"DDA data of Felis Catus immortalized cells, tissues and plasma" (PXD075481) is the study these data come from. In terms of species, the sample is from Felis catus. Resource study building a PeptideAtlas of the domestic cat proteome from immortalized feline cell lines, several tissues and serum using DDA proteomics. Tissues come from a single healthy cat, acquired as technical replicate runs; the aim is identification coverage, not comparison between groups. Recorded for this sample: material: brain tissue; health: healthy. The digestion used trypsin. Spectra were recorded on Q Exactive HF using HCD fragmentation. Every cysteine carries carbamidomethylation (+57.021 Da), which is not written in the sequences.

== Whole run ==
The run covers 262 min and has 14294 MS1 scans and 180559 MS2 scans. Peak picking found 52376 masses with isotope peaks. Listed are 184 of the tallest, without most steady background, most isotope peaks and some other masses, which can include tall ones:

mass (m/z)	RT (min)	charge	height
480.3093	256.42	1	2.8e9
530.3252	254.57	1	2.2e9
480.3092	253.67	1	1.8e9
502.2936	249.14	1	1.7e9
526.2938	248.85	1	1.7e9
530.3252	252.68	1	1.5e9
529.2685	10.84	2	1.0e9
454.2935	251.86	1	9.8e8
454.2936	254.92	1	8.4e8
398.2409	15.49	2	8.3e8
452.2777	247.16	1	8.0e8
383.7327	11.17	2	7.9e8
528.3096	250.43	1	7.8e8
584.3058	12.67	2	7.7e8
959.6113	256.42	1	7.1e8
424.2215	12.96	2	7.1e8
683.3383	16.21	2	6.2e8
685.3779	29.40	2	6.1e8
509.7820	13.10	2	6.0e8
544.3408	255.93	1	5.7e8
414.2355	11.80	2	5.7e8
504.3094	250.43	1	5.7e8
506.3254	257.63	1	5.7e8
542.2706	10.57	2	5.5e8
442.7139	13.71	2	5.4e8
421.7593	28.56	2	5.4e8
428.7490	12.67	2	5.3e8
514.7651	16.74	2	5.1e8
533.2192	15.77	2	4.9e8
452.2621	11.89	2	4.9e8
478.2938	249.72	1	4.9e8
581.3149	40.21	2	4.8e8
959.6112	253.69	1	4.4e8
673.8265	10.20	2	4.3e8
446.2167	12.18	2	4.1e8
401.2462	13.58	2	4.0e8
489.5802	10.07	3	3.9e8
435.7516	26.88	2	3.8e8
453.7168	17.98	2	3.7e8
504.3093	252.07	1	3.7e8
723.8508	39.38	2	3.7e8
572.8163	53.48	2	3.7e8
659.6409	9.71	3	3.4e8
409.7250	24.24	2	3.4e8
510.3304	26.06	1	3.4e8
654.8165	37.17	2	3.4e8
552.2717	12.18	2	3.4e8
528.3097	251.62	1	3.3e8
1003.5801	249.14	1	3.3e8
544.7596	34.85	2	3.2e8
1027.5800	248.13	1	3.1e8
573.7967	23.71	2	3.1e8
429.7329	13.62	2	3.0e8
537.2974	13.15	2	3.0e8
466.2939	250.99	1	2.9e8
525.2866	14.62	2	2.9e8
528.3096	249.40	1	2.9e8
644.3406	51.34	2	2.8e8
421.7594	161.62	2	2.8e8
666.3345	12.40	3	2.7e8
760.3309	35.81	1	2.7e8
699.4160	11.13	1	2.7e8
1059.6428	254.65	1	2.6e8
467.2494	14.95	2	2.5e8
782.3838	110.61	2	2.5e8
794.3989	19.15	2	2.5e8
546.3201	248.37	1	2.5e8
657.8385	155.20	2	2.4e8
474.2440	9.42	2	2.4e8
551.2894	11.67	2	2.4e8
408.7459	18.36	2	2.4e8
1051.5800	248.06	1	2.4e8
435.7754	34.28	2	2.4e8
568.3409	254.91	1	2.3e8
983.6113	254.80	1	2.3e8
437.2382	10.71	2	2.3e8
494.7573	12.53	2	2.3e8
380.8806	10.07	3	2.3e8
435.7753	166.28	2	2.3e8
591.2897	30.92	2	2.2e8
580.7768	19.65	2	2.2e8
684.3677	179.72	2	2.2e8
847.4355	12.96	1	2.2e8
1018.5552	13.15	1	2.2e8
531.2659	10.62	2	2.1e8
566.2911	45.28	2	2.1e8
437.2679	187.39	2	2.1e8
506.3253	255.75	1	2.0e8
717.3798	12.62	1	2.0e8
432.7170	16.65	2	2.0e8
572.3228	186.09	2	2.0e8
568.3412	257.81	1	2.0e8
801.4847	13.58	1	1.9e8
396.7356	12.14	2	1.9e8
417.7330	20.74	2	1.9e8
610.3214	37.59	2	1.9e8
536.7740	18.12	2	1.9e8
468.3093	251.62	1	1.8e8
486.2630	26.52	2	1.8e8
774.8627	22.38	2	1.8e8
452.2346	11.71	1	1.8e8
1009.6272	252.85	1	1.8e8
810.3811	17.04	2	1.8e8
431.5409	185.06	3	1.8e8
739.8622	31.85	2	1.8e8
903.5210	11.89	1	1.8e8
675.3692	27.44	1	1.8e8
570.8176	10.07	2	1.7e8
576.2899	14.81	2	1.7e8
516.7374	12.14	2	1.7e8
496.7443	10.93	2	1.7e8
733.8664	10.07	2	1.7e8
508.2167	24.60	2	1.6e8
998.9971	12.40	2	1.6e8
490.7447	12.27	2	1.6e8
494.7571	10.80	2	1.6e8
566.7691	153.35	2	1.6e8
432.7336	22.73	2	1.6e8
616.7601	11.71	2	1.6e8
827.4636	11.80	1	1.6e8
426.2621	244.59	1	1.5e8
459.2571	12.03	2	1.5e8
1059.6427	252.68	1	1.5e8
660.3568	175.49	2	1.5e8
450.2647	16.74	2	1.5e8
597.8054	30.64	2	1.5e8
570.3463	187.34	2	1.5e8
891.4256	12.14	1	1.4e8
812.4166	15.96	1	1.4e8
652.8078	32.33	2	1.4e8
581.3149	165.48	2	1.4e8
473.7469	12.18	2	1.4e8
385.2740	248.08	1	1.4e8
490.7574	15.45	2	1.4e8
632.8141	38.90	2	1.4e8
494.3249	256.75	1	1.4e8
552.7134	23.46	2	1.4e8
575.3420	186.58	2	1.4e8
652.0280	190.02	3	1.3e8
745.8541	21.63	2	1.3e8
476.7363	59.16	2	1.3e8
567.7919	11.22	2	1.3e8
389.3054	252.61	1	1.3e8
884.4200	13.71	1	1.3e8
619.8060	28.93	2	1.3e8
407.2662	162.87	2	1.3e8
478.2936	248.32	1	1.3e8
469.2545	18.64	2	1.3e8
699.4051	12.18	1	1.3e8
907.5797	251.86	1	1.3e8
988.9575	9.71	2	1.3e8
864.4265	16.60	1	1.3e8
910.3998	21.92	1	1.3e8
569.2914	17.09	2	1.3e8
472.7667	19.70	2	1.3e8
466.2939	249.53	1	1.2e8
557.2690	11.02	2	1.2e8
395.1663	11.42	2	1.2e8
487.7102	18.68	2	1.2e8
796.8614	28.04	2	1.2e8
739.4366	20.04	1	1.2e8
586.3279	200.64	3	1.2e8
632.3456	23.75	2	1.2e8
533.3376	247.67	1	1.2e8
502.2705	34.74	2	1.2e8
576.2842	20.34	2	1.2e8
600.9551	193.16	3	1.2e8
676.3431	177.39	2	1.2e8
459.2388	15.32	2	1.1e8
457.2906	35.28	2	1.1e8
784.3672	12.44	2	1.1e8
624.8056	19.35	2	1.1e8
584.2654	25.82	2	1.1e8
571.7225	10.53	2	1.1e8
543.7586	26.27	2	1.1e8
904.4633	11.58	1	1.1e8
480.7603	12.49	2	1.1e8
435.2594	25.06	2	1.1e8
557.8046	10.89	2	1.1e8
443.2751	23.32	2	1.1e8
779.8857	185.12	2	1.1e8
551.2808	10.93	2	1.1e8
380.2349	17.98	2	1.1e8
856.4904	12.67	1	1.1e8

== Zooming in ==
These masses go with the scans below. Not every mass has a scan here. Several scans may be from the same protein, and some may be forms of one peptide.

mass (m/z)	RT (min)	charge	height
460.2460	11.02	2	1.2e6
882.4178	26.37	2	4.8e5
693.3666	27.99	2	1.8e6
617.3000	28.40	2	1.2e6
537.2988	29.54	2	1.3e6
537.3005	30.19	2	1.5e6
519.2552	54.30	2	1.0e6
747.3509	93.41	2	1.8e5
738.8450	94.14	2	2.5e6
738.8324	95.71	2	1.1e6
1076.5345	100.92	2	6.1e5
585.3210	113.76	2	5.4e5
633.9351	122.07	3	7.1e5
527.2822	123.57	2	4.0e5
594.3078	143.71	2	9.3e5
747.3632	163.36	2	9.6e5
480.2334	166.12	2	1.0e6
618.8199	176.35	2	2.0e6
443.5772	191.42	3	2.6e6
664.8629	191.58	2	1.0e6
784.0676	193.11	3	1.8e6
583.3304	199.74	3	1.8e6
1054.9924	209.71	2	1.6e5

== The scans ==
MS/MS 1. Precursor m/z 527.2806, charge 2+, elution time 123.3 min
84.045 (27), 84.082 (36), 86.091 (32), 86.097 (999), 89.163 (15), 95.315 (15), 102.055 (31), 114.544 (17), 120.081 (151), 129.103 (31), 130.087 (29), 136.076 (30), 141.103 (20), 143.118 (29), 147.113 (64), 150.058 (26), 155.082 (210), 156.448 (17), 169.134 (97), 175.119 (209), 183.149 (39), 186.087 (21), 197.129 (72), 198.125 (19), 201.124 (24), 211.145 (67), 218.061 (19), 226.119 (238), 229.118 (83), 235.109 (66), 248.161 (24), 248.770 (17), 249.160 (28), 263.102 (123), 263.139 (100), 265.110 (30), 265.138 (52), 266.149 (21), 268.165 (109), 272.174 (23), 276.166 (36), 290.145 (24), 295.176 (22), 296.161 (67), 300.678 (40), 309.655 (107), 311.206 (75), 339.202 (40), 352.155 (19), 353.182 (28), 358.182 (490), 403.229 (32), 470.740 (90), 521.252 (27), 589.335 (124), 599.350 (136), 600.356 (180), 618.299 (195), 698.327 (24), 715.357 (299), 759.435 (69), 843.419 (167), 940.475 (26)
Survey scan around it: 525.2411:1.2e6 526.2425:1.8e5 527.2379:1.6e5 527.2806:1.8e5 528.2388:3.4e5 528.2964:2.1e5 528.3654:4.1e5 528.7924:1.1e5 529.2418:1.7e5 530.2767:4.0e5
Peptide: IPGAPPASMGR
Conf.: near certain, 99%
Other possibilities: n/a
Fragment ions: 175.119 y1, 521.252 y5, 618.299 y6, 309.655 y6²⁺, 715.357 y7, 358.182 y7²⁺, 843.419 y9, 940.475 y10, 470.740 y10²⁺, 211.145 b2, 268.165 b3, 339.202 b4, 698.327 y7-NH3, 183.149 a2, 311.206 a4, 155.082 int. PG, 226.119 int. PGA, 266.149 int. APP, 353.182 int. PPAS, 86.097 immonium L/I

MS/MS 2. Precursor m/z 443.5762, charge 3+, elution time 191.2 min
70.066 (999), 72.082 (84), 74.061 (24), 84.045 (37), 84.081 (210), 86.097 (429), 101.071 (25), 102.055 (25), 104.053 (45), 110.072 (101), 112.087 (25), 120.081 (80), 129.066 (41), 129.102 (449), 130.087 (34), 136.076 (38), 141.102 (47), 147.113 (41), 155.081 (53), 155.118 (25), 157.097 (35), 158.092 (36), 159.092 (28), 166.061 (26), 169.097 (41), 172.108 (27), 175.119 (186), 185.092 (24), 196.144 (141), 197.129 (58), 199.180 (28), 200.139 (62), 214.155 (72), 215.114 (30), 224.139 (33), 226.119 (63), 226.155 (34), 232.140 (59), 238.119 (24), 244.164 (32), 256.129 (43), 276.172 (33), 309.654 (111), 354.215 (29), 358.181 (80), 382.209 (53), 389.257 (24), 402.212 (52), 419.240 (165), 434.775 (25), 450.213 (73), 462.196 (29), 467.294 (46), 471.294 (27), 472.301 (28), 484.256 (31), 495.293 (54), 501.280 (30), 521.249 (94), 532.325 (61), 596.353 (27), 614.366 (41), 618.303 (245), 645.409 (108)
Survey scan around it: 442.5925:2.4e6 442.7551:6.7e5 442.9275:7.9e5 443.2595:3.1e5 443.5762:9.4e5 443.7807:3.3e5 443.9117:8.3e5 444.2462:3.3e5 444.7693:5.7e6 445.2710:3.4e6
Relative to scan 1, the neutral mass is about 275.16 Da heavier. Recurring here: scan 1's y1, y5, y6, y6²⁺ and y7²⁺. Moved by the same mass: that scan's b4 to 614.366 (b6 here).
Peptide: FKIPGAPPASMGR
Conf.: near certain, 99%
Other possibilities: n/a
Fragment ions: 175.119 y1, 232.140 y2, 450.213 y4, 521.249 y5, 618.303 y6, 309.654 y6²⁺, 358.181 y7²⁺, 276.172 b2, 389.257 b3, 614.366 b6, 158.092 y1-NH3, 215.114 y2-NH3, 596.353 b6-H2O, 101.071 int. GA-CO, 129.066 int. GA, 141.102 int. AP-CO, 155.081 int. PG, 169.097 int. AP, 226.119 int. PGA, 238.119 int. PAS-H2O, 256.129 int. PAS, 70.066 immonium P, 84.081 immonium K-NH3, 86.097 immonium L/I, 104.053 immonium M, 112.087 immonium R-NH3, 120.081 immonium F

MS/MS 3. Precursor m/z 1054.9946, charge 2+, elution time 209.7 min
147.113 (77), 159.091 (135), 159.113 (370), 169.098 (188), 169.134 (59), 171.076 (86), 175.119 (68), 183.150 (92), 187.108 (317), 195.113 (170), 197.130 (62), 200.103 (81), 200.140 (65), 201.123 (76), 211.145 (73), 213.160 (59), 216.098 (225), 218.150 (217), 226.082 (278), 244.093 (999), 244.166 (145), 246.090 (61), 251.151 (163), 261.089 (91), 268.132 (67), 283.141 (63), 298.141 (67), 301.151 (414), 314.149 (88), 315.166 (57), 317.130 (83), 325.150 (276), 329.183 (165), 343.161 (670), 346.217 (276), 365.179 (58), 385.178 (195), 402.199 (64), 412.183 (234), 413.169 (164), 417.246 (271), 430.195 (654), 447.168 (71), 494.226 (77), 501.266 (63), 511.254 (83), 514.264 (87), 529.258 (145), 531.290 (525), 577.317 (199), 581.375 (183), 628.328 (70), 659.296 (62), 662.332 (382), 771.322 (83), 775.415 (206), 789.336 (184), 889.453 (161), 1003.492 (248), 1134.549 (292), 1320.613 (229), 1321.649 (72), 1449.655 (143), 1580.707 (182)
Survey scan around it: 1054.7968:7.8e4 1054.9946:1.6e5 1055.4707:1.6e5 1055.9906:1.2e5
Peptide: SVNEVMEWMNNLMNAQAK
Conf.: near certain, 99%
Other possibilities: n/a
Fragment ions: 147.113 y1, 218.150 y2, 417.246 y4, 531.290 y5, 662.332 y6, 775.415 y7, 889.453 y8, 1003.492 y9, 1134.549 y10, 1320.613 y11, 1449.655 y12, 1580.707 y13, 187.108 b2, 301.151 b3, 430.195 b4, 529.258 b5, 789.336 b7, 200.140 y2-H2O, 201.123 y2-NH3, 329.183 y3-NH3, 514.264 y5-NH3, 169.098 b2-H2O, 283.141 b3-H2O, 412.183 b4-H2O, 413.169 b4-NH3, 511.254 b5-H2O, 159.113 a2, 402.199 a4, 501.266 a5, 200.103 int. AQ, 216.098 int. NE-CO, 226.082 int. NE-H2O, 244.093 int. NE, 246.090 int. MN, 261.089 int. ME, 314.149 int. NAQ, 317.130 int. MNA, 325.150 int. VNE-H2O, 343.161 int. VNE, 447.168 int. MEW, 159.091 immonium W

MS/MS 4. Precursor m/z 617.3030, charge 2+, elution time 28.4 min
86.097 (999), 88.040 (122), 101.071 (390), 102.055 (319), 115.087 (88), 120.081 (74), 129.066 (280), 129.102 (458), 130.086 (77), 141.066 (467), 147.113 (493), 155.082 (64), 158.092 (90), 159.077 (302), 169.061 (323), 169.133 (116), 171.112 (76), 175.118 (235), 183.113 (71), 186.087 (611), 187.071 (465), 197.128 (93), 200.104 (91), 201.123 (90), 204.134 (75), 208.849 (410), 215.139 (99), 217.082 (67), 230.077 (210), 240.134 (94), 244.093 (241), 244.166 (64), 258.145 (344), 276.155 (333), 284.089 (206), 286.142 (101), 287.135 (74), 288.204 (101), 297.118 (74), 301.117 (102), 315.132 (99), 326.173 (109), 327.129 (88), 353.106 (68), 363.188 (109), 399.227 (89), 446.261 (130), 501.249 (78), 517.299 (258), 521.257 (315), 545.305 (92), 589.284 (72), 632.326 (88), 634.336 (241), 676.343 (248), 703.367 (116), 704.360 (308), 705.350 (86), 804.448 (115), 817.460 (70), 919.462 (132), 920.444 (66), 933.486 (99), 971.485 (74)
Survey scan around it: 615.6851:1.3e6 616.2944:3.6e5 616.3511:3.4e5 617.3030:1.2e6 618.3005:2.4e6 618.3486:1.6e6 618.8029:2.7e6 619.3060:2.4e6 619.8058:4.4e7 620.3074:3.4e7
Peptide: GAGEDGLLSASEK
Conf.: near certain, 99%
Other possibilities: n/a
Fragment ions: 147.113 y1, 276.155 y2, 363.188 y3, 521.257 y5, 634.336 y6, 804.448 y8, 129.066 b2, 186.087 b3, 315.132 b4, 129.102 y1-H2O, 130.086 y1-NH3, 258.145 y2-H2O, 297.118 b4-H2O, 101.071 a2, 158.092 a3, 287.135 a4, 286.142 int. DGL, 86.097 immonium L/I, 88.040 immonium D, 102.055 immonium E
Likely co-fragmented peptide: ANDDLADAGLEK [z=2] - 301.117 b3, 446.261 y4, 517.299 y5, 632.326 y6, 703.367 y7

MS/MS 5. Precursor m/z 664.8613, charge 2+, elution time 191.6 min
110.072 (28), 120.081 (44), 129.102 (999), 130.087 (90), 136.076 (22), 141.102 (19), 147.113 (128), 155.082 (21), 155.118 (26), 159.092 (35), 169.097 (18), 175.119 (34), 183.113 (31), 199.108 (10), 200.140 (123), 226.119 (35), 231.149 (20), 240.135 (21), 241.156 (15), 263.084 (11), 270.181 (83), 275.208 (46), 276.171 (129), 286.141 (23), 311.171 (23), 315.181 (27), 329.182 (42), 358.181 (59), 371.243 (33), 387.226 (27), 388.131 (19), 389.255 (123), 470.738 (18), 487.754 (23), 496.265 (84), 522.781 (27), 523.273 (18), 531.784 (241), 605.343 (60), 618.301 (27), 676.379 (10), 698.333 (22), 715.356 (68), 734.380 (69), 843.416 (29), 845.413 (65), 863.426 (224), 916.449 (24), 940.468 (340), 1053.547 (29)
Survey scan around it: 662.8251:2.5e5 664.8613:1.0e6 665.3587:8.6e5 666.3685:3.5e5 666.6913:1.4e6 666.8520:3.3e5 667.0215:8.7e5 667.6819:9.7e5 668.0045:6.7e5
The same neutral mass as scan 2, at another charge and at about the same time. Recurring here: that scan's b2, b3, y1, y6 and y7²⁺.
Peptide: FKIPGAPPASMGR
Conf.: near certain, 99%
Other possibilities: n/a
Fragment ions: 175.119 y1, 618.301 y6, 715.356 y7, 358.181 y7²⁺, 843.416 y9, 940.468 y10, 470.738 y10²⁺, 1053.547 y11, 276.171 b2, 389.255 b3, 698.333 y7-NH3, 371.243 b3-H2O, 226.119 int. PGA, 120.081 immonium F

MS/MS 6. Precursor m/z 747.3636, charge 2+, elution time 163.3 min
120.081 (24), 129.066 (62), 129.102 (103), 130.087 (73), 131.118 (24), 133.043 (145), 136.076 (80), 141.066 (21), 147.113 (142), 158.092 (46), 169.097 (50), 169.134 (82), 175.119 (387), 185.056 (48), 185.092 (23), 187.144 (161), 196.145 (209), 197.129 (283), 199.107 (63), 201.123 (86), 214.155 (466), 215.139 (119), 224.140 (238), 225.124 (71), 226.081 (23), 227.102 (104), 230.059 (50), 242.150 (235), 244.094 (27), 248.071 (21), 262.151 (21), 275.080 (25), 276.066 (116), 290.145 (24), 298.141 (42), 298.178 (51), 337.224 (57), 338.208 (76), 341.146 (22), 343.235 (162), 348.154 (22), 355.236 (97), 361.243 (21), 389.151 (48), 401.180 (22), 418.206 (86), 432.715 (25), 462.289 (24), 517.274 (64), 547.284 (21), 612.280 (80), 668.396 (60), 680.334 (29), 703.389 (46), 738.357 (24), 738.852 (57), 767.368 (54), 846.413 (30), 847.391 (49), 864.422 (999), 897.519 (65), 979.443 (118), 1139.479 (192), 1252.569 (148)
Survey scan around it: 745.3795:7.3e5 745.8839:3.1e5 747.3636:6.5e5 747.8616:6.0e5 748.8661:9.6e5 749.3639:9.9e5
Peptide: QLICDPSYVQDR
Conf.: near certain, 99%
Other possibilities: n/a
Fragment ions: 175.119 y1, 290.145 y2, 418.206 y3, 517.274 y4, 680.334 y5, 767.368 y6, 864.422 y7, 432.715 y7²⁺, 979.443 y8, 1139.479 y9, 1252.569 y10, 242.150 b2, 355.236 b3, 158.092 y1-NH3, 401.180 y3-NH3, 846.413 y7-H2O, 847.391 y7-NH3, 224.140 b2-H2O, 225.124 b2-NH3, 337.224 b3-H2O, 338.208 b3-NH3, 612.280 b5-H2O, 214.155 a2, 738.357 precursor-H2O²⁺, 738.852 precursor-NH3²⁺, 185.092 int. PS, 244.094 int. QD, 248.071 int. CD-CO, 276.066 int. CD, 348.154 int. PSY, 389.151 int. ICD, 133.043 immonium C(cam), 136.076 immonium Y

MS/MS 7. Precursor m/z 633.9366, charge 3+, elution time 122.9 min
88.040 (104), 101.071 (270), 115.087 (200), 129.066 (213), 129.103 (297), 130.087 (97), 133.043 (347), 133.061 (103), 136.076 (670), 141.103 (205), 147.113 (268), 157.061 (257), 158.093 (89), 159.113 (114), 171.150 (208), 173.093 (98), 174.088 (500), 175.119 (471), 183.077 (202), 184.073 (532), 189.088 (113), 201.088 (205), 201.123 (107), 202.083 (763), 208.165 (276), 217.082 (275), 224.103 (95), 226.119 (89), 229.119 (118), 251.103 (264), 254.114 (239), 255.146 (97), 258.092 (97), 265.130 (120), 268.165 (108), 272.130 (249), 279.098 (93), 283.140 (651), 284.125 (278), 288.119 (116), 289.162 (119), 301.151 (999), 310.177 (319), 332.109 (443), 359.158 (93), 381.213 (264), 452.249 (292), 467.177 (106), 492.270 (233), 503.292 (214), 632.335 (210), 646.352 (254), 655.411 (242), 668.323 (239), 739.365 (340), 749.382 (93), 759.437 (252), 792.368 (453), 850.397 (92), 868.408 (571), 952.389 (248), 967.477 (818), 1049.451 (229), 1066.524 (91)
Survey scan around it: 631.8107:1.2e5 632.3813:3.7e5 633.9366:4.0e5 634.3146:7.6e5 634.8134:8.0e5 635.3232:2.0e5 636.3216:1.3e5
Peptide: TDDYLDQPCCETINR
Conf.: near certain, 99%
Other possibilities: n/a
Fragment ions: 175.119 y1, 289.162 y2, 503.292 y4, 632.335 y5, 792.368 y6, 952.389 y7, 1049.451 y8, 217.082 b2, 332.109 b3, 158.093 y1-NH3, 189.088 a2, 88.040 immonium D, 101.071 immonium Q, 133.043 immonium C(cam), 136.076 immonium Y

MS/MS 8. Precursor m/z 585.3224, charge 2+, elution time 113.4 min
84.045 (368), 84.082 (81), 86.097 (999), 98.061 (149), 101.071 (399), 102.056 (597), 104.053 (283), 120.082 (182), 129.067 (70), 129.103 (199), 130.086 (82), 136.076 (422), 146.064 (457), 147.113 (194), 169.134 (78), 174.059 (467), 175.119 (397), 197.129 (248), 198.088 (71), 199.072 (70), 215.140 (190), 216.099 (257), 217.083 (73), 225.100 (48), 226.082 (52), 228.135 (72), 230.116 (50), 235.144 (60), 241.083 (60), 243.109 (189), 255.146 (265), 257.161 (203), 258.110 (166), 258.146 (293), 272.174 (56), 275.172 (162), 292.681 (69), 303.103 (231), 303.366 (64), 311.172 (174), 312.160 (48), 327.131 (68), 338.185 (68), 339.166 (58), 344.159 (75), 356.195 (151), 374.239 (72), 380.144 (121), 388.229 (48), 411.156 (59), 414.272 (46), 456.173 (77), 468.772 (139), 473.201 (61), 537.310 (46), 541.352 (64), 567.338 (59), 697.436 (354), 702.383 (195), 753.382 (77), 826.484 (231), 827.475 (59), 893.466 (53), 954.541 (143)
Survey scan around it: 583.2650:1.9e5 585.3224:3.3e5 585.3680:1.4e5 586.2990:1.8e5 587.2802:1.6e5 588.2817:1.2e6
Peptide: TNQEIPVNVR
Conf.: near certain, 99%
Other possibilities: n/a
Fragment ions: 175.119 y1, 388.229 y3, 292.681 y5²⁺, 697.436 y6, 826.484 y7, 954.541 y8, 216.099 b2, 344.159 b3, 473.201 b4, 257.161 y2-NH3, 468.772 y8-H2O²⁺, 198.088 b2-H2O, 199.072 b2-NH3, 327.131 b3-NH3, 456.173 b4-NH3, 311.172 int. PVN, 84.045 immonium E-H2O, 86.097 immonium L/I, 101.071 immonium Q, 102.056 immonium E

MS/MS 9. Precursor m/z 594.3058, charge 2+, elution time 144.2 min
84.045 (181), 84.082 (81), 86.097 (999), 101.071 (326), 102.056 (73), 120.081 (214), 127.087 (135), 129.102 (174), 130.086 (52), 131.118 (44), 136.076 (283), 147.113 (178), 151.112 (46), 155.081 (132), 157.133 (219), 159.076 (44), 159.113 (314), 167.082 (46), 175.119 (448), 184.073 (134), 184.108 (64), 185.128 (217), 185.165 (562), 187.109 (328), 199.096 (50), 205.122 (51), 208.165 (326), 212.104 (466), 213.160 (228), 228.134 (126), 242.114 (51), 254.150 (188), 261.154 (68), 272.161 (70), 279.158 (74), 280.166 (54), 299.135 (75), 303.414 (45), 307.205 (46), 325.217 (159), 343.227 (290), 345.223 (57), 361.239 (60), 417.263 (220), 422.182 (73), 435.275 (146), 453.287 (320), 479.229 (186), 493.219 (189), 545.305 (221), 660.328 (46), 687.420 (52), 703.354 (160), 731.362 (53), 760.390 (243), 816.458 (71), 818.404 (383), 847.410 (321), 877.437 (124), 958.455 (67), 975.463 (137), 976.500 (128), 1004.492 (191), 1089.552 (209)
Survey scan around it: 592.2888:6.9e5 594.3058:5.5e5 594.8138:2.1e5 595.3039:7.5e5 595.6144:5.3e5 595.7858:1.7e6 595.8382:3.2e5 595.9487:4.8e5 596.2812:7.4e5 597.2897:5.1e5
Peptide: LVQSGPLASCR
Conf.: very likely, 90%
Other possibilities: n/a
Fragment ions: 175.119 y1, 422.182 y3, 493.219 y4, 703.354 y6, 847.410 y8, 975.463 y9, 213.160 b2, 479.229 y9-H2O²⁺, 185.165 a2, 242.114 int. SGP, 84.045 immonium Q-NH3, 86.097 immonium L/I, 101.071 immonium Q
Likely co-fragmented peptide: LASVSADAEVAR [z=2] - 185.128 b2, 272.161 b3, 345.223 y3, 545.305 y5, 660.328 y6, 818.404 y8

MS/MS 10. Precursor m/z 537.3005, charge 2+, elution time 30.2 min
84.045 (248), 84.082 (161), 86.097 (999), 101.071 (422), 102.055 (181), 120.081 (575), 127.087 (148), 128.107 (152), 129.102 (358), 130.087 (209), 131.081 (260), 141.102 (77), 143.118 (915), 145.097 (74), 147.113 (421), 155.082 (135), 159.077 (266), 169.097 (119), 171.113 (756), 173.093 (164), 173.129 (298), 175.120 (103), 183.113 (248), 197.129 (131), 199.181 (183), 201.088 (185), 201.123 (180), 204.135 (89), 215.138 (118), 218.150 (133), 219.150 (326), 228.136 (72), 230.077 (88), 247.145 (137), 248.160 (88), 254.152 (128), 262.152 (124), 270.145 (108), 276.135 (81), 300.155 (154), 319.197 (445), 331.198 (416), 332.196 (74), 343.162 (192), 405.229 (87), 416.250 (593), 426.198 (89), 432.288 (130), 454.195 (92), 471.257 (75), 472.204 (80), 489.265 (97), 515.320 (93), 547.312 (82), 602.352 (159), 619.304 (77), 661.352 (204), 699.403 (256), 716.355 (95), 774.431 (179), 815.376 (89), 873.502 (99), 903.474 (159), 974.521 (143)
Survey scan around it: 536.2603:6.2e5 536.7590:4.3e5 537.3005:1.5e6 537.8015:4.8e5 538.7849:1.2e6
Peptide: VAELNDITAK
Conf.: near certain, 99%
Other possibilities: n/a
Fragment ions: 147.113 y1, 218.150 y2, 319.197 y3, 432.288 y4, 547.312 y5, 661.352 y6, 774.431 y7, 903.474 y8, 974.521 y9, 171.113 b2, 300.155 b3, 129.102 y1-H2O, 130.087 y1-NH3, 201.123 y2-NH3, 143.118 a2, 343.162 int. LND, 472.204 int. ELND, 84.045 immonium E-H2O, 84.082 immonium K-NH3, 86.097 immonium L/I, 102.055 immonium E

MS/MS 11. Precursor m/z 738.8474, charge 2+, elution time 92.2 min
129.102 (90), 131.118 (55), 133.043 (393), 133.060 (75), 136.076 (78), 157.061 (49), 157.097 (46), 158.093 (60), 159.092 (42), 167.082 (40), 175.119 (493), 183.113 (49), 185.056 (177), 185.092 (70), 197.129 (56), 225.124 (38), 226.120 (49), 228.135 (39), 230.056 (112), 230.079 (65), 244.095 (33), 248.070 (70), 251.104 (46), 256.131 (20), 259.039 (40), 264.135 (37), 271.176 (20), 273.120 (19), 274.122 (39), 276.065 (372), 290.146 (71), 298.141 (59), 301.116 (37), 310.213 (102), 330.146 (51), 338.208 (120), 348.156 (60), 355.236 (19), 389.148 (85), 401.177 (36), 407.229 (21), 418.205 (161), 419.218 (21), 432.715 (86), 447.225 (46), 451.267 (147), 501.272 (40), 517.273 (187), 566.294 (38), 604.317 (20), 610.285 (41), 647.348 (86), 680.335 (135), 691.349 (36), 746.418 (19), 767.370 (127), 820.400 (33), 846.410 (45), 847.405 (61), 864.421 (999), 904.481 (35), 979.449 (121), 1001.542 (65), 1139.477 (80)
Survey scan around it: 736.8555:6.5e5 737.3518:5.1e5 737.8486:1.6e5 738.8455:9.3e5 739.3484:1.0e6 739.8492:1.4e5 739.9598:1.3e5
Against scan 6, the neutral mass is about 17.03 Da lighter. Shared peaks include that scan's y3, y4, y5, y6, y7, y7²⁺, y8 and y9. Shifted by that mass: scan 6's b2 to 225.124, b3 to 338.208.
Peptide: [-17.0265]-QLICDPSYVQDR
Conf.: near certain, 99%
Other possibilities: n/a
Fragment ions: 175.119 y1, 290.146 y2, 418.205 y3, 517.273 y4, 680.335 y5, 767.370 y6, 864.421 y7, 432.715 y7²⁺, 979.449 y8, 1139.477 y9, 225.124 b2, 338.208 b3, 158.093 y1-NH3, 273.120 y2-NH3, 401.177 y3-NH3, 846.410 y7-H2O, 197.129 a2, 310.213 a3, 157.097 int. PS-CO, 167.082 int. PS-H2O, 185.092 int. PS, 228.135 int. VQ, 244.095 int. QD, 248.070 int. CD-CO, 251.104 int. SY, 274.122 int. IC, 276.065 int. CD, 330.146 int. PSY-H2O, 348.156 int. PSY, 389.148 int. ICD, 447.225 int. PSYV, 133.043 immonium C(cam), 136.076 immonium Y

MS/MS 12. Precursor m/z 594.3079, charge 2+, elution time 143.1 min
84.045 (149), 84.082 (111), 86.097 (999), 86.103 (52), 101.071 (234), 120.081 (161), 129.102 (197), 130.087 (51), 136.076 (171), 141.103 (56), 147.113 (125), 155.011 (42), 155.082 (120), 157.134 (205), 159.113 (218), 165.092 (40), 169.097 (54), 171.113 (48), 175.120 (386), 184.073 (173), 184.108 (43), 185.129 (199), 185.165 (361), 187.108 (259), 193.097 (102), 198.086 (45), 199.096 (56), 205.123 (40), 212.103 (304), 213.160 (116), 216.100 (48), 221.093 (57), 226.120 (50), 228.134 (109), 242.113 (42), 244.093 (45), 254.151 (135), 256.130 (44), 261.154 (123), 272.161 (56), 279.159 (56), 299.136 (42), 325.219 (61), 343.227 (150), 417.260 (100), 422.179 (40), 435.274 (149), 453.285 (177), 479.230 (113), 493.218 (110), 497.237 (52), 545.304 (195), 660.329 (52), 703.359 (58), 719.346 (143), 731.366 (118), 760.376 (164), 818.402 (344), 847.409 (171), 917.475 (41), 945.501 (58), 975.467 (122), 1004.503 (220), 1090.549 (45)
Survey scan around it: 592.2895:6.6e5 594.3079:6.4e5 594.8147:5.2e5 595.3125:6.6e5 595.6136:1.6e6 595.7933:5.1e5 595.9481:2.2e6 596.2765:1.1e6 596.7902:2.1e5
Same precursor as scan 9. Shared peaks include that scan's b2, y1, y3, y4, y6, y8 and y9.
Peptide: LVQSGPLASCR
Conf.: near certain, 99%
Other possibilities: n/a
Fragment ions: 175.120 y1, 422.179 y3, 493.218 y4, 703.359 y6, 760.376 y7, 847.409 y8, 975.467 y9, 213.160 b2, 479.230 y9-H2O²⁺, 185.165 a2, 242.113 int. SGP, 84.045 immonium Q-NH3, 86.097 immonium L/I, 101.071 immonium Q
Likely co-fragmented peptide: LASVSADAEVAR [z=2] - 185.129 b2, 272.161 b3, 545.304 y5, 660.329 y6, 731.366 y7, 818.402 y8, 1004.503 y10

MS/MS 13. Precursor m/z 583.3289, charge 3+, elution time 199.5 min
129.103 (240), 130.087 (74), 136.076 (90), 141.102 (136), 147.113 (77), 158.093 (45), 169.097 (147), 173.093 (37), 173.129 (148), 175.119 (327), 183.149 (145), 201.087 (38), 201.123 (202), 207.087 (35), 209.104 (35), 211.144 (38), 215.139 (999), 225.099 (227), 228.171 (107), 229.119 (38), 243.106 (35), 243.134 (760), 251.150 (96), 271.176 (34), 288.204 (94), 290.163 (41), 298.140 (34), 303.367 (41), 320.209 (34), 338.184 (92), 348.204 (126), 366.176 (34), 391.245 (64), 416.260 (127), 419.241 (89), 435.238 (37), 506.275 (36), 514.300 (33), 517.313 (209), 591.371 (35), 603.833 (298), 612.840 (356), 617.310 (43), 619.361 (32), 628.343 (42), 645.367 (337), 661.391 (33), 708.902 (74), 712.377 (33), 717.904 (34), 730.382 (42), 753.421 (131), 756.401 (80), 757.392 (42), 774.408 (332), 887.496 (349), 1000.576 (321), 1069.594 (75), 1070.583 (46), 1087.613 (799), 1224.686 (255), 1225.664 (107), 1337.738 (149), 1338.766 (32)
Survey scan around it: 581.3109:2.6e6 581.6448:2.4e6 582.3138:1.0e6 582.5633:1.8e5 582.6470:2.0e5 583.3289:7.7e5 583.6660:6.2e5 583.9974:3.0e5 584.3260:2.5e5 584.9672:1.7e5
Peptide: IEAPLHSLLEQTQLR
Conf.: near certain, 99%
Other possibilities: n/a
Fragment ions: 175.119 y1, 288.204 y2, 416.260 y3, 517.313 y4, 645.367 y5, 774.408 y6, 887.496 y7, 1000.576 y8, 1087.613 y9, 1224.686 y10, 612.840 y10²⁺, 1337.738 y11, 717.904 y12²⁺, 753.421 y13²⁺, 243.134 b2, 158.093 y1-NH3, 271.176 y2-NH3, 628.343 y5-NH3, 756.401 y6-H2O, 757.392 y6-NH3, 435.238 y7-H2O²⁺, 1069.594 y9-H2O, 1070.583 y9-NH3, 603.833 y10-H2O²⁺, 708.902 y12-H2O²⁺, 730.382 b7-H2O, 215.139 a2, 141.102 int. AP-CO, 169.097 int. AP, 173.093 int. EA-CO, 173.129 int. SL-CO, 183.149 int. PL-CO, 201.087 int. EA, 201.123 int. SL, 207.087 int. HS-H2O, 211.144 int. PL, 225.099 int. HS, 251.150 int. LH, 298.140 int. EAP, 338.184 int. LHS, 348.204 int. PLH, 419.241 int. APLH

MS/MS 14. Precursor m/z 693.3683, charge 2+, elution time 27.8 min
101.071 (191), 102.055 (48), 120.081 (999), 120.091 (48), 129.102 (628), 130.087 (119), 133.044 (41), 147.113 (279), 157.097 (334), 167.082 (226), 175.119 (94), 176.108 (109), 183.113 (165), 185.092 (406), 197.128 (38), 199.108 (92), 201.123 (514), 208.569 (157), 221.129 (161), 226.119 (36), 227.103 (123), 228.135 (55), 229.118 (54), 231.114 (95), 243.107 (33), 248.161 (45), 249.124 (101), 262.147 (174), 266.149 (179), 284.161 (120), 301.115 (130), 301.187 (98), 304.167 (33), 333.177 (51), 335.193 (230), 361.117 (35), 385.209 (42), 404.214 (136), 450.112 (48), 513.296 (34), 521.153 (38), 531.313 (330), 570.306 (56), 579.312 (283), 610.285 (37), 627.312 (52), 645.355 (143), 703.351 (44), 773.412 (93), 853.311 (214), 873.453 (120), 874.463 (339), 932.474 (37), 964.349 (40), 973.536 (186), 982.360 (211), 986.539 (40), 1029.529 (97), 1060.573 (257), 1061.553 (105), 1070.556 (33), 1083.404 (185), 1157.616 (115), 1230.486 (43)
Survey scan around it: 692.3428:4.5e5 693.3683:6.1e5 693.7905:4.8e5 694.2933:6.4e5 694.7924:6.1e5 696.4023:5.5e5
Peptide: EVPSVTQNPVSTK
Conf.: near certain, 99%
Other possibilities: n/a
Fragment ions: 147.113 y1, 248.161 y2, 335.193 y3, 531.313 y5, 645.355 y6, 773.412 y7, 874.463 y8, 973.536 y9, 1157.616 y11, 579.312 y11²⁺, 229.118 b2, 129.102 y1-H2O, 130.087 y1-NH3, 570.306 y11-H2O²⁺, 102.055 a1, 201.123 a2, 266.149 int. VPS-H2O, 284.161 int. VPS, 385.209 int. PSVT, 627.312 int. PSVTQN, 101.071 immonium Q

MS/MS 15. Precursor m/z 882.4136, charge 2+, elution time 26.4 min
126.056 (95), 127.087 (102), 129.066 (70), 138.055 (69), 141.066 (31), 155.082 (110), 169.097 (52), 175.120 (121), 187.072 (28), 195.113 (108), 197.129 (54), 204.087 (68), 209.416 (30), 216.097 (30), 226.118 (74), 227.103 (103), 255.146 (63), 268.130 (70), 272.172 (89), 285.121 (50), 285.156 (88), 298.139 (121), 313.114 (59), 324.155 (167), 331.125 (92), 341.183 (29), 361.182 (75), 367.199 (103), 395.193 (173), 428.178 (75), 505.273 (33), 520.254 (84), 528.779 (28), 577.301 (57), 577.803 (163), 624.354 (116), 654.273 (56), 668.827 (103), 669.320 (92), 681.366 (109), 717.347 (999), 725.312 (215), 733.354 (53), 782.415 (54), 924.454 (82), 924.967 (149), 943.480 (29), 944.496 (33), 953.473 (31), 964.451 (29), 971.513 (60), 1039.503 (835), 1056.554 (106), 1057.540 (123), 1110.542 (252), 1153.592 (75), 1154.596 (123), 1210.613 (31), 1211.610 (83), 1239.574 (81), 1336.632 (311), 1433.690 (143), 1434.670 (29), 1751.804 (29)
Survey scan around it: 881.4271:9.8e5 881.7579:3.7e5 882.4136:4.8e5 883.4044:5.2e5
Peptide: AGSDPPEAPCTGPPSAPR
Conf.: near certain, 99%
Other possibilities: n/a
Fragment ions: 175.120 y1, 272.172 y2, 624.354 y6, 681.366 y7, 782.415 y8, 1039.503 y10, 520.254 y10²⁺, 1110.542 y11, 1239.574 y12, 1336.632 y13, 668.827 y13²⁺, 1433.690 y14, 717.347 y14²⁺, 129.066 b2, 216.097 b3, 331.125 b4, 428.178 b5, 654.273 b7, 725.312 b8, 255.146 y2-NH3, 313.114 b4-H2O, 127.087 int. GP-CO, 155.082 int. GP, 169.097 int. AP, 195.113 int. PP, 227.103 int. PE, 298.139 int. PEA, 324.155 int. PPE, 395.193 int. PPEA

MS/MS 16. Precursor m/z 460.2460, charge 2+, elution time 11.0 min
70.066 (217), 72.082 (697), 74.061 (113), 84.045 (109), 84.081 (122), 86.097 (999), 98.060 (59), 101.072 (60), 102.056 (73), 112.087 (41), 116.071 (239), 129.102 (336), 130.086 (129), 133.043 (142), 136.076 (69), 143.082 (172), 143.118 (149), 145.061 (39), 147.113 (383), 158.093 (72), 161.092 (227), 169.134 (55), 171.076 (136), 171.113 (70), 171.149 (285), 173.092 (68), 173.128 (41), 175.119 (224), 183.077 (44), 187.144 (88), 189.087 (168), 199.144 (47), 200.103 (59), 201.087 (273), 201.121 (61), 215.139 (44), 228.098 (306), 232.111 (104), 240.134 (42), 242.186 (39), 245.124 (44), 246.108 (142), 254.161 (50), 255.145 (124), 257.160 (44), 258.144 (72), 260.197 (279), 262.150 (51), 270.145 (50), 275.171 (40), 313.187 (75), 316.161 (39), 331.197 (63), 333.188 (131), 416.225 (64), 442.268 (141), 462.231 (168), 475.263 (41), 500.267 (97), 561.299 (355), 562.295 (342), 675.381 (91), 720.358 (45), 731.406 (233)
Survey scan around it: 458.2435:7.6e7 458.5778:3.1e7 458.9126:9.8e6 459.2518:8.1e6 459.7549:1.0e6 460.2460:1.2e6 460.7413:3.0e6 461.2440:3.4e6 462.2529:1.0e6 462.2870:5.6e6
Peptide: STGIVEASR
Conf.: near certain, 99%
Other possibilities: n/a
Fragment ions: 175.119 y1, 262.150 y2, 333.188 y3, 462.231 y4, 561.299 y5, 731.406 y7, 189.087 b2, 246.108 b3, 158.093 y1-NH3, 245.124 y2-NH3, 316.161 y3-NH3, 171.076 b2-H2O, 228.098 b3-H2O, 161.092 a2, 143.118 int. GI-CO, 171.113 int. GI, 173.092 int. EA-CO, 183.077 int. EA-H2O, 201.087 int. EA, 72.082 immonium V, 74.061 immonium T, 84.045 immonium E-H2O, 86.097 immonium L/I, 102.056 immonium E, 112.087 immonium R-NH3

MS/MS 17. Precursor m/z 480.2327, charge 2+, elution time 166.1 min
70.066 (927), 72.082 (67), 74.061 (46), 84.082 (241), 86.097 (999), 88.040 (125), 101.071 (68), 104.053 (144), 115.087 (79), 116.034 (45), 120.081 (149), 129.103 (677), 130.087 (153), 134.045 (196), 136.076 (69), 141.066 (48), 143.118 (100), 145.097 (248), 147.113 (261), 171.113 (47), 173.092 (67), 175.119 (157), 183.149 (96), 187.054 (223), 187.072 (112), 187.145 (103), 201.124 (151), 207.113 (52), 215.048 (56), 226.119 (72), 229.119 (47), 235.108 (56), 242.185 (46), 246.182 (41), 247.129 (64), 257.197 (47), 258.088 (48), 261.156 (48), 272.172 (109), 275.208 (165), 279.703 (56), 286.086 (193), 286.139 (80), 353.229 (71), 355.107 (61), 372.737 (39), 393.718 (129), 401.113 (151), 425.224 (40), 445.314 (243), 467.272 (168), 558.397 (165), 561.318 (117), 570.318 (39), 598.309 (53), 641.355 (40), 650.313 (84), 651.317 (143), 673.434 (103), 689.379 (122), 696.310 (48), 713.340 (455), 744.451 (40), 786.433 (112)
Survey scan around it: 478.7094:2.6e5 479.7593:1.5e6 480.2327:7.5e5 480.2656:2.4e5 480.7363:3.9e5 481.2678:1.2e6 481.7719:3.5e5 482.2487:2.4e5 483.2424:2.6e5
Peptide: RPVNMDLD
Conf.: near certain, 99%
Other possibilities: n/a
Fragment ions: 134.045 y1, 247.129 y2, 353.229 b3, 467.272 b4, 598.309 b5, 713.340 b6, 116.034 y1-H2O, 229.119 y2-H2O, 696.310 b6-NH3, 570.318 a5, 70.066 immonium P, 72.082 immonium V, 86.097 immonium L/I, 88.040 immonium D, 104.053 immonium M

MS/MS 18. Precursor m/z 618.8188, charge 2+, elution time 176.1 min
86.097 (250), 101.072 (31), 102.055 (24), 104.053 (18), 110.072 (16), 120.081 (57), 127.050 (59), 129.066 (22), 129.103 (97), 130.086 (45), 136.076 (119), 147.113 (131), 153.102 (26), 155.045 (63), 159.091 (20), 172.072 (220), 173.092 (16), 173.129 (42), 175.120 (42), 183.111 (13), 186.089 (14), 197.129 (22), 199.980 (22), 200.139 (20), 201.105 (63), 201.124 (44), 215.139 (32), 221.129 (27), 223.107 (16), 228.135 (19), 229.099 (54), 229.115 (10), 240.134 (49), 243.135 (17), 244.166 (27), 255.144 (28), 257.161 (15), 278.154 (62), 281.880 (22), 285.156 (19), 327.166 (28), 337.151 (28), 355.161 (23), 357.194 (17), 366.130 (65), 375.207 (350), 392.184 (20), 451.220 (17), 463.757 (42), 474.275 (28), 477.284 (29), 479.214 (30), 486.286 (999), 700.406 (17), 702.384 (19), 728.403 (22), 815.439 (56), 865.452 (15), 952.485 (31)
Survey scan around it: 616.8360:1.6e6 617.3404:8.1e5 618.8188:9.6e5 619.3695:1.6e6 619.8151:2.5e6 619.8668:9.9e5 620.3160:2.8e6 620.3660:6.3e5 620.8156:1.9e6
Peptide: GNLSYDLVPMK
Conf.: near certain, 99%
Other possibilities: n/a
Fragment ions: 147.113 y1, 278.154 y2, 375.207 y3, 474.275 y4, 702.384 y6, 865.452 y7, 952.485 y8, 172.072 b2, 285.156 b3, 129.103 y1-H2O, 130.086 y1-NH3, 357.194 y3-H2O, 155.045 b2-NH3, 355.161 b4-NH3, 257.161 a3, 366.130 int. SYD, 392.184 int. YDL, 479.214 int. LSYD, 86.097 immonium L/I, 104.053 immonium M, 136.076 immonium Y

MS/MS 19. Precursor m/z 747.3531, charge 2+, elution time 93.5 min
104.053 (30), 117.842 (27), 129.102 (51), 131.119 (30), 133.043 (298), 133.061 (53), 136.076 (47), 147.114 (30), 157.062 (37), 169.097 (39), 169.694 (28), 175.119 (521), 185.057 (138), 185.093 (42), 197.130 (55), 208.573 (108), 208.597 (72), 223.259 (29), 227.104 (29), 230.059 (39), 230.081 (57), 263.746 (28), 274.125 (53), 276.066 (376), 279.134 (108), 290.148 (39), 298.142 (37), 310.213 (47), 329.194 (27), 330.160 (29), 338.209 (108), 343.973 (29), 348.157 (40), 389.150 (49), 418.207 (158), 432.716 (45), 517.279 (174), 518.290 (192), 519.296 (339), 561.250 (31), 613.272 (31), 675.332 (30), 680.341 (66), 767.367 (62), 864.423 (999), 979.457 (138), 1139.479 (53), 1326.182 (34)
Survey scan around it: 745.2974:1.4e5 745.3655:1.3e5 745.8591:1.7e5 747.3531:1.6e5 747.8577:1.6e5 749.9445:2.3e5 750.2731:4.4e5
Same precursor as scan 6, but 70 min earlier. The peaks in common include that scan's y3, y4, y5, y6, y7, y7²⁺, y8 and y9.
Peptide: QLICDPSYVQDR
Conf.: near certain, 99%
Other possibilities: n/a
Fragment ions: 175.119 y1, 290.148 y2, 418.207 y3, 517.279 y4, 680.341 y5, 767.367 y6, 864.423 y7, 432.716 y7²⁺, 979.457 y8, 1139.479 y9, 561.250 y9-H2O²⁺, 338.209 b3-NH3, 613.272 b5-NH3, 185.093 int. PS, 274.125 int. IC, 276.066 int. CD, 348.157 int. PSY, 389.150 int. ICD, 133.043 immonium C(cam), 136.076 immonium Y

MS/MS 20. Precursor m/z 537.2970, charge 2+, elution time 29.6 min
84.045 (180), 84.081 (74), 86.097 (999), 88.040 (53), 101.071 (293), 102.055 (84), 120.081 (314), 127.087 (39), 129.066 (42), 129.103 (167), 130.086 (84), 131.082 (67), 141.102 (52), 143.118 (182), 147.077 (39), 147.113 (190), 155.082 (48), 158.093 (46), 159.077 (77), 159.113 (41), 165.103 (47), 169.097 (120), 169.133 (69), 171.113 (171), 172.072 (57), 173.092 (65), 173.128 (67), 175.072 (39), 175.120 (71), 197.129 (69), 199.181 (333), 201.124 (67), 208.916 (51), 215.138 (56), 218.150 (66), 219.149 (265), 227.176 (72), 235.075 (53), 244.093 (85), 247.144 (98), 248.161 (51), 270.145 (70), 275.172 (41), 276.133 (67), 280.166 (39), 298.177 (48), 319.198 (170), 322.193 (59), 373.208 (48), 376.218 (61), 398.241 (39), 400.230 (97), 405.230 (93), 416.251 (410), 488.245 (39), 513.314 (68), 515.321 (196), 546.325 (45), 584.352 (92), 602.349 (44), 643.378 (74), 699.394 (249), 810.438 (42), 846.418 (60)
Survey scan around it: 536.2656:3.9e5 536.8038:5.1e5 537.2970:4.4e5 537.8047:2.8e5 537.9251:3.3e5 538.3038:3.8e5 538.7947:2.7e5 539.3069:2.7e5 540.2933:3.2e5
The same precursor as scan 10. The peaks in common include scan 10's b2, y1, y2 and y3.
Peptide: VAELNDITAK
Conf.: very likely, 90%
Other possibilities: n/a
Fragment ions: 147.113 y1, 218.150 y2, 319.198 y3, 171.113 b2, 129.103 y1-H2O, 130.086 y1-NH3, 201.124 y2-NH3, 143.118 a2, 84.045 immonium E-H2O, 84.081 immonium K-NH3, 86.097 immonium L/I, 88.040 immonium D, 102.055 immonium E

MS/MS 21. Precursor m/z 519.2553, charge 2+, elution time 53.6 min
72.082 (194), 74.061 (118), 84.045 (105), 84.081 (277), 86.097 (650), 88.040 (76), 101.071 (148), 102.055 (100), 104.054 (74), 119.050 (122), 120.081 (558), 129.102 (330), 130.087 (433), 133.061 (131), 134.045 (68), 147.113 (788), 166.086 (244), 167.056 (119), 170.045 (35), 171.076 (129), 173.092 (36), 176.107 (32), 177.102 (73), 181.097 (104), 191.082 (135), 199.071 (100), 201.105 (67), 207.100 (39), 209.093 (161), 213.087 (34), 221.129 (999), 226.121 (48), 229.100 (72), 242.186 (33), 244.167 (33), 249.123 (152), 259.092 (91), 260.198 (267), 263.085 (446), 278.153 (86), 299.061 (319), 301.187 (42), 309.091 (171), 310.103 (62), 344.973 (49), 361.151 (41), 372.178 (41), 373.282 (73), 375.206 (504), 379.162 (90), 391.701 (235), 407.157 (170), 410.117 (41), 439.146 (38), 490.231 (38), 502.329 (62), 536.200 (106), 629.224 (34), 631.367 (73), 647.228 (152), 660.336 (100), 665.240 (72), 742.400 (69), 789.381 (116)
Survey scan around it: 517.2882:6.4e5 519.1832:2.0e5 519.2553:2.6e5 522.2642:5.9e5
Peptide: TFEGIDPMK
Conf.: near certain, 99%
Other possibilities: n/a
Fragment ions: 147.113 y1, 278.153 y2, 375.206 y3, 490.231 y4, 660.336 y6, 789.381 y7, 249.123 b2, 129.102 y1-H2O, 130.087 y1-NH3, 74.061 a1, 221.129 a2, 201.105 int. PM-CO, 213.087 int. DP, 229.100 int. PM, 84.045 immonium E-H2O, 84.081 immonium K-NH3, 86.097 immonium L/I, 88.040 immonium D, 102.055 immonium E, 104.054 immonium M, 120.081 immonium F

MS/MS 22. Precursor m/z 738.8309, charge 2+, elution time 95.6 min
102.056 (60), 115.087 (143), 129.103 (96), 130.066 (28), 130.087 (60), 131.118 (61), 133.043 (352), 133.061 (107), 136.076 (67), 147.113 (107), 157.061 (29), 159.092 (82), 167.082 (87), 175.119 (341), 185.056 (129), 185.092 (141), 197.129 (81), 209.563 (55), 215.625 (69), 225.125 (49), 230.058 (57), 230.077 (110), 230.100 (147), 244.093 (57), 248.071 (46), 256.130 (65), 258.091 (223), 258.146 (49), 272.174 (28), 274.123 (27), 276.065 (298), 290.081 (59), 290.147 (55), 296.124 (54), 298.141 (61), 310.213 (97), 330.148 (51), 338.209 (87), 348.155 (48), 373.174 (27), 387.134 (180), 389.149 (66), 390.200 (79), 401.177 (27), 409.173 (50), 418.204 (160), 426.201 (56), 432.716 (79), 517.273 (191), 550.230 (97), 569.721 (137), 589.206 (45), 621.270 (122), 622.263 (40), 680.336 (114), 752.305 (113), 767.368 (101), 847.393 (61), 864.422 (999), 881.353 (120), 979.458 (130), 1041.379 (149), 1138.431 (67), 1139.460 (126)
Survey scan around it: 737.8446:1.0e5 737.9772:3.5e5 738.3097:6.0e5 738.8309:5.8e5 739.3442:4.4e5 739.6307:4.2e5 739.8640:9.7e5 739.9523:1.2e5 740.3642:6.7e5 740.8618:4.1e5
The same precursor as scan 11, but 3 min later. Recurring here: scan 11's y2, y3, y4, y5, y6, y7, y7²⁺ and y8.
Peptide: [-17.0265]-QLICDPSYVQDR
Conf.: very likely, 90%
Other possibilities: n/a
Fragment ions: 175.119 y1, 290.147 y2, 418.204 y3, 517.273 y4, 680.336 y5, 767.368 y6, 864.422 y7, 432.716 y7²⁺, 979.458 y8, 225.125 b2, 338.209 b3, 401.177 y3-NH3, 847.393 y7-NH3, 197.129 a2, 310.213 a3, 330.148 int. PSY-H2O, 348.155 int. PSY, 389.149 int. ICD, 133.043 immonium C(cam), 136.076 immonium Y

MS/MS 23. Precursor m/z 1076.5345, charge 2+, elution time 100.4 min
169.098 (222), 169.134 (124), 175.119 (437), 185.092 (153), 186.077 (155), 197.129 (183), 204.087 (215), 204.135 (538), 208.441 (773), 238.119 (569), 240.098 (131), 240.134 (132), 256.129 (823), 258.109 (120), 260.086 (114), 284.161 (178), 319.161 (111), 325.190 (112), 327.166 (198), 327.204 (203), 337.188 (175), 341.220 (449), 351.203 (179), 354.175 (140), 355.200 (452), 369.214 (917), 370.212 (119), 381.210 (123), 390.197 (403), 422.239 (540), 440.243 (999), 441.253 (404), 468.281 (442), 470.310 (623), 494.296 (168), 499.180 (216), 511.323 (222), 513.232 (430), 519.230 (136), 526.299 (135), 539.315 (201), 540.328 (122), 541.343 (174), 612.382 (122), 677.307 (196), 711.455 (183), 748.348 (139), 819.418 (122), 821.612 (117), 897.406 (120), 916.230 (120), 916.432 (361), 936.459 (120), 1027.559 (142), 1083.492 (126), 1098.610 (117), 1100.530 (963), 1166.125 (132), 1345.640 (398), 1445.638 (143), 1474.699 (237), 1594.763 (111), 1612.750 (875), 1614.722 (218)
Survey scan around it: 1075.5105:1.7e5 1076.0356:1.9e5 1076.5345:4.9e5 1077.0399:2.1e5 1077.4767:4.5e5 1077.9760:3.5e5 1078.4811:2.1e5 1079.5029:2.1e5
Peptide: no peptide assigned
Part of the spectrum fits: EQSGDYECSASNDVAAPVVR [z=2] - 175.119 y1, 258.109 b2, 470.310 y4, 541.343 y5, 612.382 y6, 711.455 y7, 1027.559 y10, 1474.699 y14

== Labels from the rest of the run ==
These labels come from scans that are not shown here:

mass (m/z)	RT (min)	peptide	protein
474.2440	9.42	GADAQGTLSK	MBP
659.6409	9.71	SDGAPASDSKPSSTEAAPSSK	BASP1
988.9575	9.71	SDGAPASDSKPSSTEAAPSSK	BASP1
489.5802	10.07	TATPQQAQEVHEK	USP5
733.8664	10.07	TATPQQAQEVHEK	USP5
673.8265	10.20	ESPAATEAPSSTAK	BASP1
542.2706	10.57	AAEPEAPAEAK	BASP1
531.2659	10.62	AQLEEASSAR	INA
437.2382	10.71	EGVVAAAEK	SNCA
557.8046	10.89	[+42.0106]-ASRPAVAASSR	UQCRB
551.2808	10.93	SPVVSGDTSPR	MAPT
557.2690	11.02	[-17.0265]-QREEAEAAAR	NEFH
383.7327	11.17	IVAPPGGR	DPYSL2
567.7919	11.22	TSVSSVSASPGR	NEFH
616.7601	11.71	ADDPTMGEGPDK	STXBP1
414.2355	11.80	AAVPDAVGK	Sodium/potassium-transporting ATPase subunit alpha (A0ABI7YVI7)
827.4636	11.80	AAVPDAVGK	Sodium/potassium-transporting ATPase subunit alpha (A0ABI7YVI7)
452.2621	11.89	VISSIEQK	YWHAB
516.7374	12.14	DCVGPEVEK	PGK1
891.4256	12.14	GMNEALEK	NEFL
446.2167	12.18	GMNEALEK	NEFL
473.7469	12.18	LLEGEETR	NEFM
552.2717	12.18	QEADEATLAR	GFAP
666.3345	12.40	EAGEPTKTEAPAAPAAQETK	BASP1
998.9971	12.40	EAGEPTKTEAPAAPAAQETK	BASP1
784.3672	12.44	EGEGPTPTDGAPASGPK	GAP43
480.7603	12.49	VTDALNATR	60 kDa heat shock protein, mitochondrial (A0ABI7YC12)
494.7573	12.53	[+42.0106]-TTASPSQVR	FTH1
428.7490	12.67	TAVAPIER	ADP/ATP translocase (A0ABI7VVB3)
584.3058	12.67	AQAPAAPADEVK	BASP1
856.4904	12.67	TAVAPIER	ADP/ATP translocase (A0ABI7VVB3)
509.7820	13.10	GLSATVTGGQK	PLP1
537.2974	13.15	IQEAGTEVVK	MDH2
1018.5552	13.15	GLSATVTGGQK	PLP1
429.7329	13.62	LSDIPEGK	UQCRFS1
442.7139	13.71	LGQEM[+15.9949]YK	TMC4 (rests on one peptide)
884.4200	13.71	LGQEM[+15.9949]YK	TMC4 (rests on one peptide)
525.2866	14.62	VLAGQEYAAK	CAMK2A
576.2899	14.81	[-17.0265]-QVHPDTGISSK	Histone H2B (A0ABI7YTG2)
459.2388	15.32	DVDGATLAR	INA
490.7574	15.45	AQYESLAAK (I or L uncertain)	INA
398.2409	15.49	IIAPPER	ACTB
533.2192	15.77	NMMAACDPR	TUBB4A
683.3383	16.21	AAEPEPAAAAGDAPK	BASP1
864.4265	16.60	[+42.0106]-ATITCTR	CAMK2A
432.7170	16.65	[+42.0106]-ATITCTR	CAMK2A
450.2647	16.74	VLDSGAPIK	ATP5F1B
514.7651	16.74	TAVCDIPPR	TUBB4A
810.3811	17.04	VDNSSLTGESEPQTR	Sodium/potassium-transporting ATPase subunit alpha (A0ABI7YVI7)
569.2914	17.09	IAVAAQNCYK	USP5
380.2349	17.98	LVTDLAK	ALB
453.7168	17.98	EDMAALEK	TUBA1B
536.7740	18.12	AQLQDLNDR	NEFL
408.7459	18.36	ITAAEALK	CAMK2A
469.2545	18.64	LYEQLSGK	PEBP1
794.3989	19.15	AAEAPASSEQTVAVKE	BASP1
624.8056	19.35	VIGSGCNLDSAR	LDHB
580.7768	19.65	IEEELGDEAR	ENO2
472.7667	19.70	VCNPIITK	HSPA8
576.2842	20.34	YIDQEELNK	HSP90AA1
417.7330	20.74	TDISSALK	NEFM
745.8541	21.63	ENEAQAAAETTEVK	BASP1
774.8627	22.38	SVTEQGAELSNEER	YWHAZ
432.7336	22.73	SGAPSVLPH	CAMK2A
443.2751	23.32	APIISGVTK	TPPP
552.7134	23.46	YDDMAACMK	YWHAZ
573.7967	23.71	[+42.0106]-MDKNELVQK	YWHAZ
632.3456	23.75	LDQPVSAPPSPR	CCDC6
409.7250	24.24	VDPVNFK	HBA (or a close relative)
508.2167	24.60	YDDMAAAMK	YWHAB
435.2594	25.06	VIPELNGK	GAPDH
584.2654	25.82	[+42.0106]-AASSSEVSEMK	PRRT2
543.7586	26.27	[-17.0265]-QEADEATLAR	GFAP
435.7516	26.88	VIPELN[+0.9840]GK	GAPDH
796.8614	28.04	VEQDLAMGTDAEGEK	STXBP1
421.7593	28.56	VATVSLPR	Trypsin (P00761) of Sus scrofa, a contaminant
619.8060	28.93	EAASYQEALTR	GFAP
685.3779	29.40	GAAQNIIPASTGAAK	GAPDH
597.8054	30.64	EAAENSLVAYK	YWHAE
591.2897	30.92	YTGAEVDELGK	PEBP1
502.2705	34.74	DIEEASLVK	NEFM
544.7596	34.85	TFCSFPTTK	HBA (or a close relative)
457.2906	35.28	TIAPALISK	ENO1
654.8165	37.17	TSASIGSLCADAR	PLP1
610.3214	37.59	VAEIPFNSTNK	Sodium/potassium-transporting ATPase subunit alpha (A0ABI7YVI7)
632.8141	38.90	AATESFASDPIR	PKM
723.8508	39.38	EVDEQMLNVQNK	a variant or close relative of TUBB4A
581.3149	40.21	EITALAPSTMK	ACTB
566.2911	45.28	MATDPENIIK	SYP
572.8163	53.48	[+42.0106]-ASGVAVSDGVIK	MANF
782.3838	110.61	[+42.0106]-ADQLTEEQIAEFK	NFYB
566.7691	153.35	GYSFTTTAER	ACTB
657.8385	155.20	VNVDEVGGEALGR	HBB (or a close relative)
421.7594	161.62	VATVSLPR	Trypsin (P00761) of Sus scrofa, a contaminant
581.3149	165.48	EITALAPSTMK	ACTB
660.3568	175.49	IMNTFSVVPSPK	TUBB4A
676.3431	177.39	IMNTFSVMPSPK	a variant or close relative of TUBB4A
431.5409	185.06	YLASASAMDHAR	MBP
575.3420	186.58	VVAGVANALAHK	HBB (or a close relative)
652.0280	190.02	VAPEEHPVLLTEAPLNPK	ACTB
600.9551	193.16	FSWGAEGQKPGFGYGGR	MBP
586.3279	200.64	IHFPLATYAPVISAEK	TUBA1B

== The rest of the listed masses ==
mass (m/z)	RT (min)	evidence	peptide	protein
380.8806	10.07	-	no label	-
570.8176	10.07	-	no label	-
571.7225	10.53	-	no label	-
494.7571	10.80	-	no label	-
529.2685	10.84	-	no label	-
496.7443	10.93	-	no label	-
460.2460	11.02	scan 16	STGIVEASR	RNF141
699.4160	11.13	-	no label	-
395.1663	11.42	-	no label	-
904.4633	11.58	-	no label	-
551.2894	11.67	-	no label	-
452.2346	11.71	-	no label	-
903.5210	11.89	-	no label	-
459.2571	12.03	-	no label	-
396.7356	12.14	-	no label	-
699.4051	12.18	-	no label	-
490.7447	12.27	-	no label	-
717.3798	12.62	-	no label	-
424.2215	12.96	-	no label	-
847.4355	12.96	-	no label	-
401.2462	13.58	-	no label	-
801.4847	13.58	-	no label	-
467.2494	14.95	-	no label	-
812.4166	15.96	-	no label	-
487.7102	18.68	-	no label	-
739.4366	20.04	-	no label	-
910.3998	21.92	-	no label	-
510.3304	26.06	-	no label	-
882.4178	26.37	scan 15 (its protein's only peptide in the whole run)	AGSDPPEAPCTGPPSAPR	EPHB6 (rests on one peptide)
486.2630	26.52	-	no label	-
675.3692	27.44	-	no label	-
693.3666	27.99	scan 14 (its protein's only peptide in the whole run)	EVPSVTQNPVSTK	MYBBP1A (rests on one peptide)
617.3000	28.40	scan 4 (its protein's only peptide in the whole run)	GAGEDGLLSASEK	CBARP (rests on one peptide)
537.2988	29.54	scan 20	VAELNDITAK	RNF141
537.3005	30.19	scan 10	VAELNDITAK	RNF141
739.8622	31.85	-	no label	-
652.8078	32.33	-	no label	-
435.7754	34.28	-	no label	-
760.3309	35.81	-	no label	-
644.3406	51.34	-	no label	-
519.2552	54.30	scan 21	TFEGIDPMK	GDI2
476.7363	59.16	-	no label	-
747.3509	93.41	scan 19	QLICDPSYVQDR	GDI2
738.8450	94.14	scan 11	[-17.0265]-QLICDPSYVQDR	GDI2
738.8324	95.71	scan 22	[-17.0265]-QLICDPSYVQDR	GDI2
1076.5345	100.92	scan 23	no label	-
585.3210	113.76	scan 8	TNQEIPVNVR	CNDP2
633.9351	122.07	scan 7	TDDYLDQPCCETINR	GDI2
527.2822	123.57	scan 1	IPGAPPASMGR	GDI2
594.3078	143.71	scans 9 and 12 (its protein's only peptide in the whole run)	LVQSGPLASCR	GUSB (rests on one peptide)
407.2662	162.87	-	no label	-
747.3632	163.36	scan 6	QLICDPSYVQDR	GDI2
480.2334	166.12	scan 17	RPVNMDLD	HSPA4L
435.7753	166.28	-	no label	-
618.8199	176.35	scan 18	GNLSYDLVPMK	HSPA4L
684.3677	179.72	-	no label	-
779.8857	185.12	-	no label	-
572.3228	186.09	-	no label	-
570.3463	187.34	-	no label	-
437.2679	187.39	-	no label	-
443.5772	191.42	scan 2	FKIPGAPPASMGR	GDI2
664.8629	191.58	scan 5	FKIPGAPPASMGR	GDI2
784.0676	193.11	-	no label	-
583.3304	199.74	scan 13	IEAPLHSLLEQTQLR	HSPA4L
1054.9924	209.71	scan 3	SVNEVMEWMNNLMNAQAK	HSPA4L
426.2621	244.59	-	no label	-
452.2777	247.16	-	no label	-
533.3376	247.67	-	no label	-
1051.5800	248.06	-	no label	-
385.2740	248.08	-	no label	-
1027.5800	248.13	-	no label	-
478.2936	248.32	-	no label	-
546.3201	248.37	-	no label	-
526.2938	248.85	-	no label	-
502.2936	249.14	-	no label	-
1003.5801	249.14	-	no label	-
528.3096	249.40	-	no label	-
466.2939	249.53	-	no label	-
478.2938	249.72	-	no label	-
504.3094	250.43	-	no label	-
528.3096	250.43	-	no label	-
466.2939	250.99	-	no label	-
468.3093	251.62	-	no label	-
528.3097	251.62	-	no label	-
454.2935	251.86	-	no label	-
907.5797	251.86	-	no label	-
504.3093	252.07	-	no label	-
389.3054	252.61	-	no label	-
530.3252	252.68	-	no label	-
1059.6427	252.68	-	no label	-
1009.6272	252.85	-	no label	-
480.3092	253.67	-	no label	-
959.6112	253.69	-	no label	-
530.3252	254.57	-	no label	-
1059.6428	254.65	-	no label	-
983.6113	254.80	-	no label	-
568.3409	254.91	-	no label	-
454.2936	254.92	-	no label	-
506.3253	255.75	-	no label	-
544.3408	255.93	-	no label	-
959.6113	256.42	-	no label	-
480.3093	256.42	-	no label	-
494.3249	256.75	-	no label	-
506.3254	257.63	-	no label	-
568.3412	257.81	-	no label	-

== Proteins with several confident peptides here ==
- Scans 1, 2, 5, 6, 7, 11, 19, 21 and 22: 5 peptides of Rab GDP dissociation inhibitor (GDI2, A0ABI7Y7N5). These scans cover residues 56-68, 157-165, 194-208 and 279-290 of its 445 residues.
- Scans 3, 13, 17 and 18: 4 peptides of Heat shock protein 105 kDa (HSPA4L, A0ABI7YDM2). These scans cover residues 85-95, 317-331, 755-772 and 852-859 of its 859 residues.
- Scans 10, 16 and 20: 2 peptides of RING finger protein 141 (RNF141, A0ABI7YGE5). These scans cover residues 42-51 and 88-96 of its 230 residues.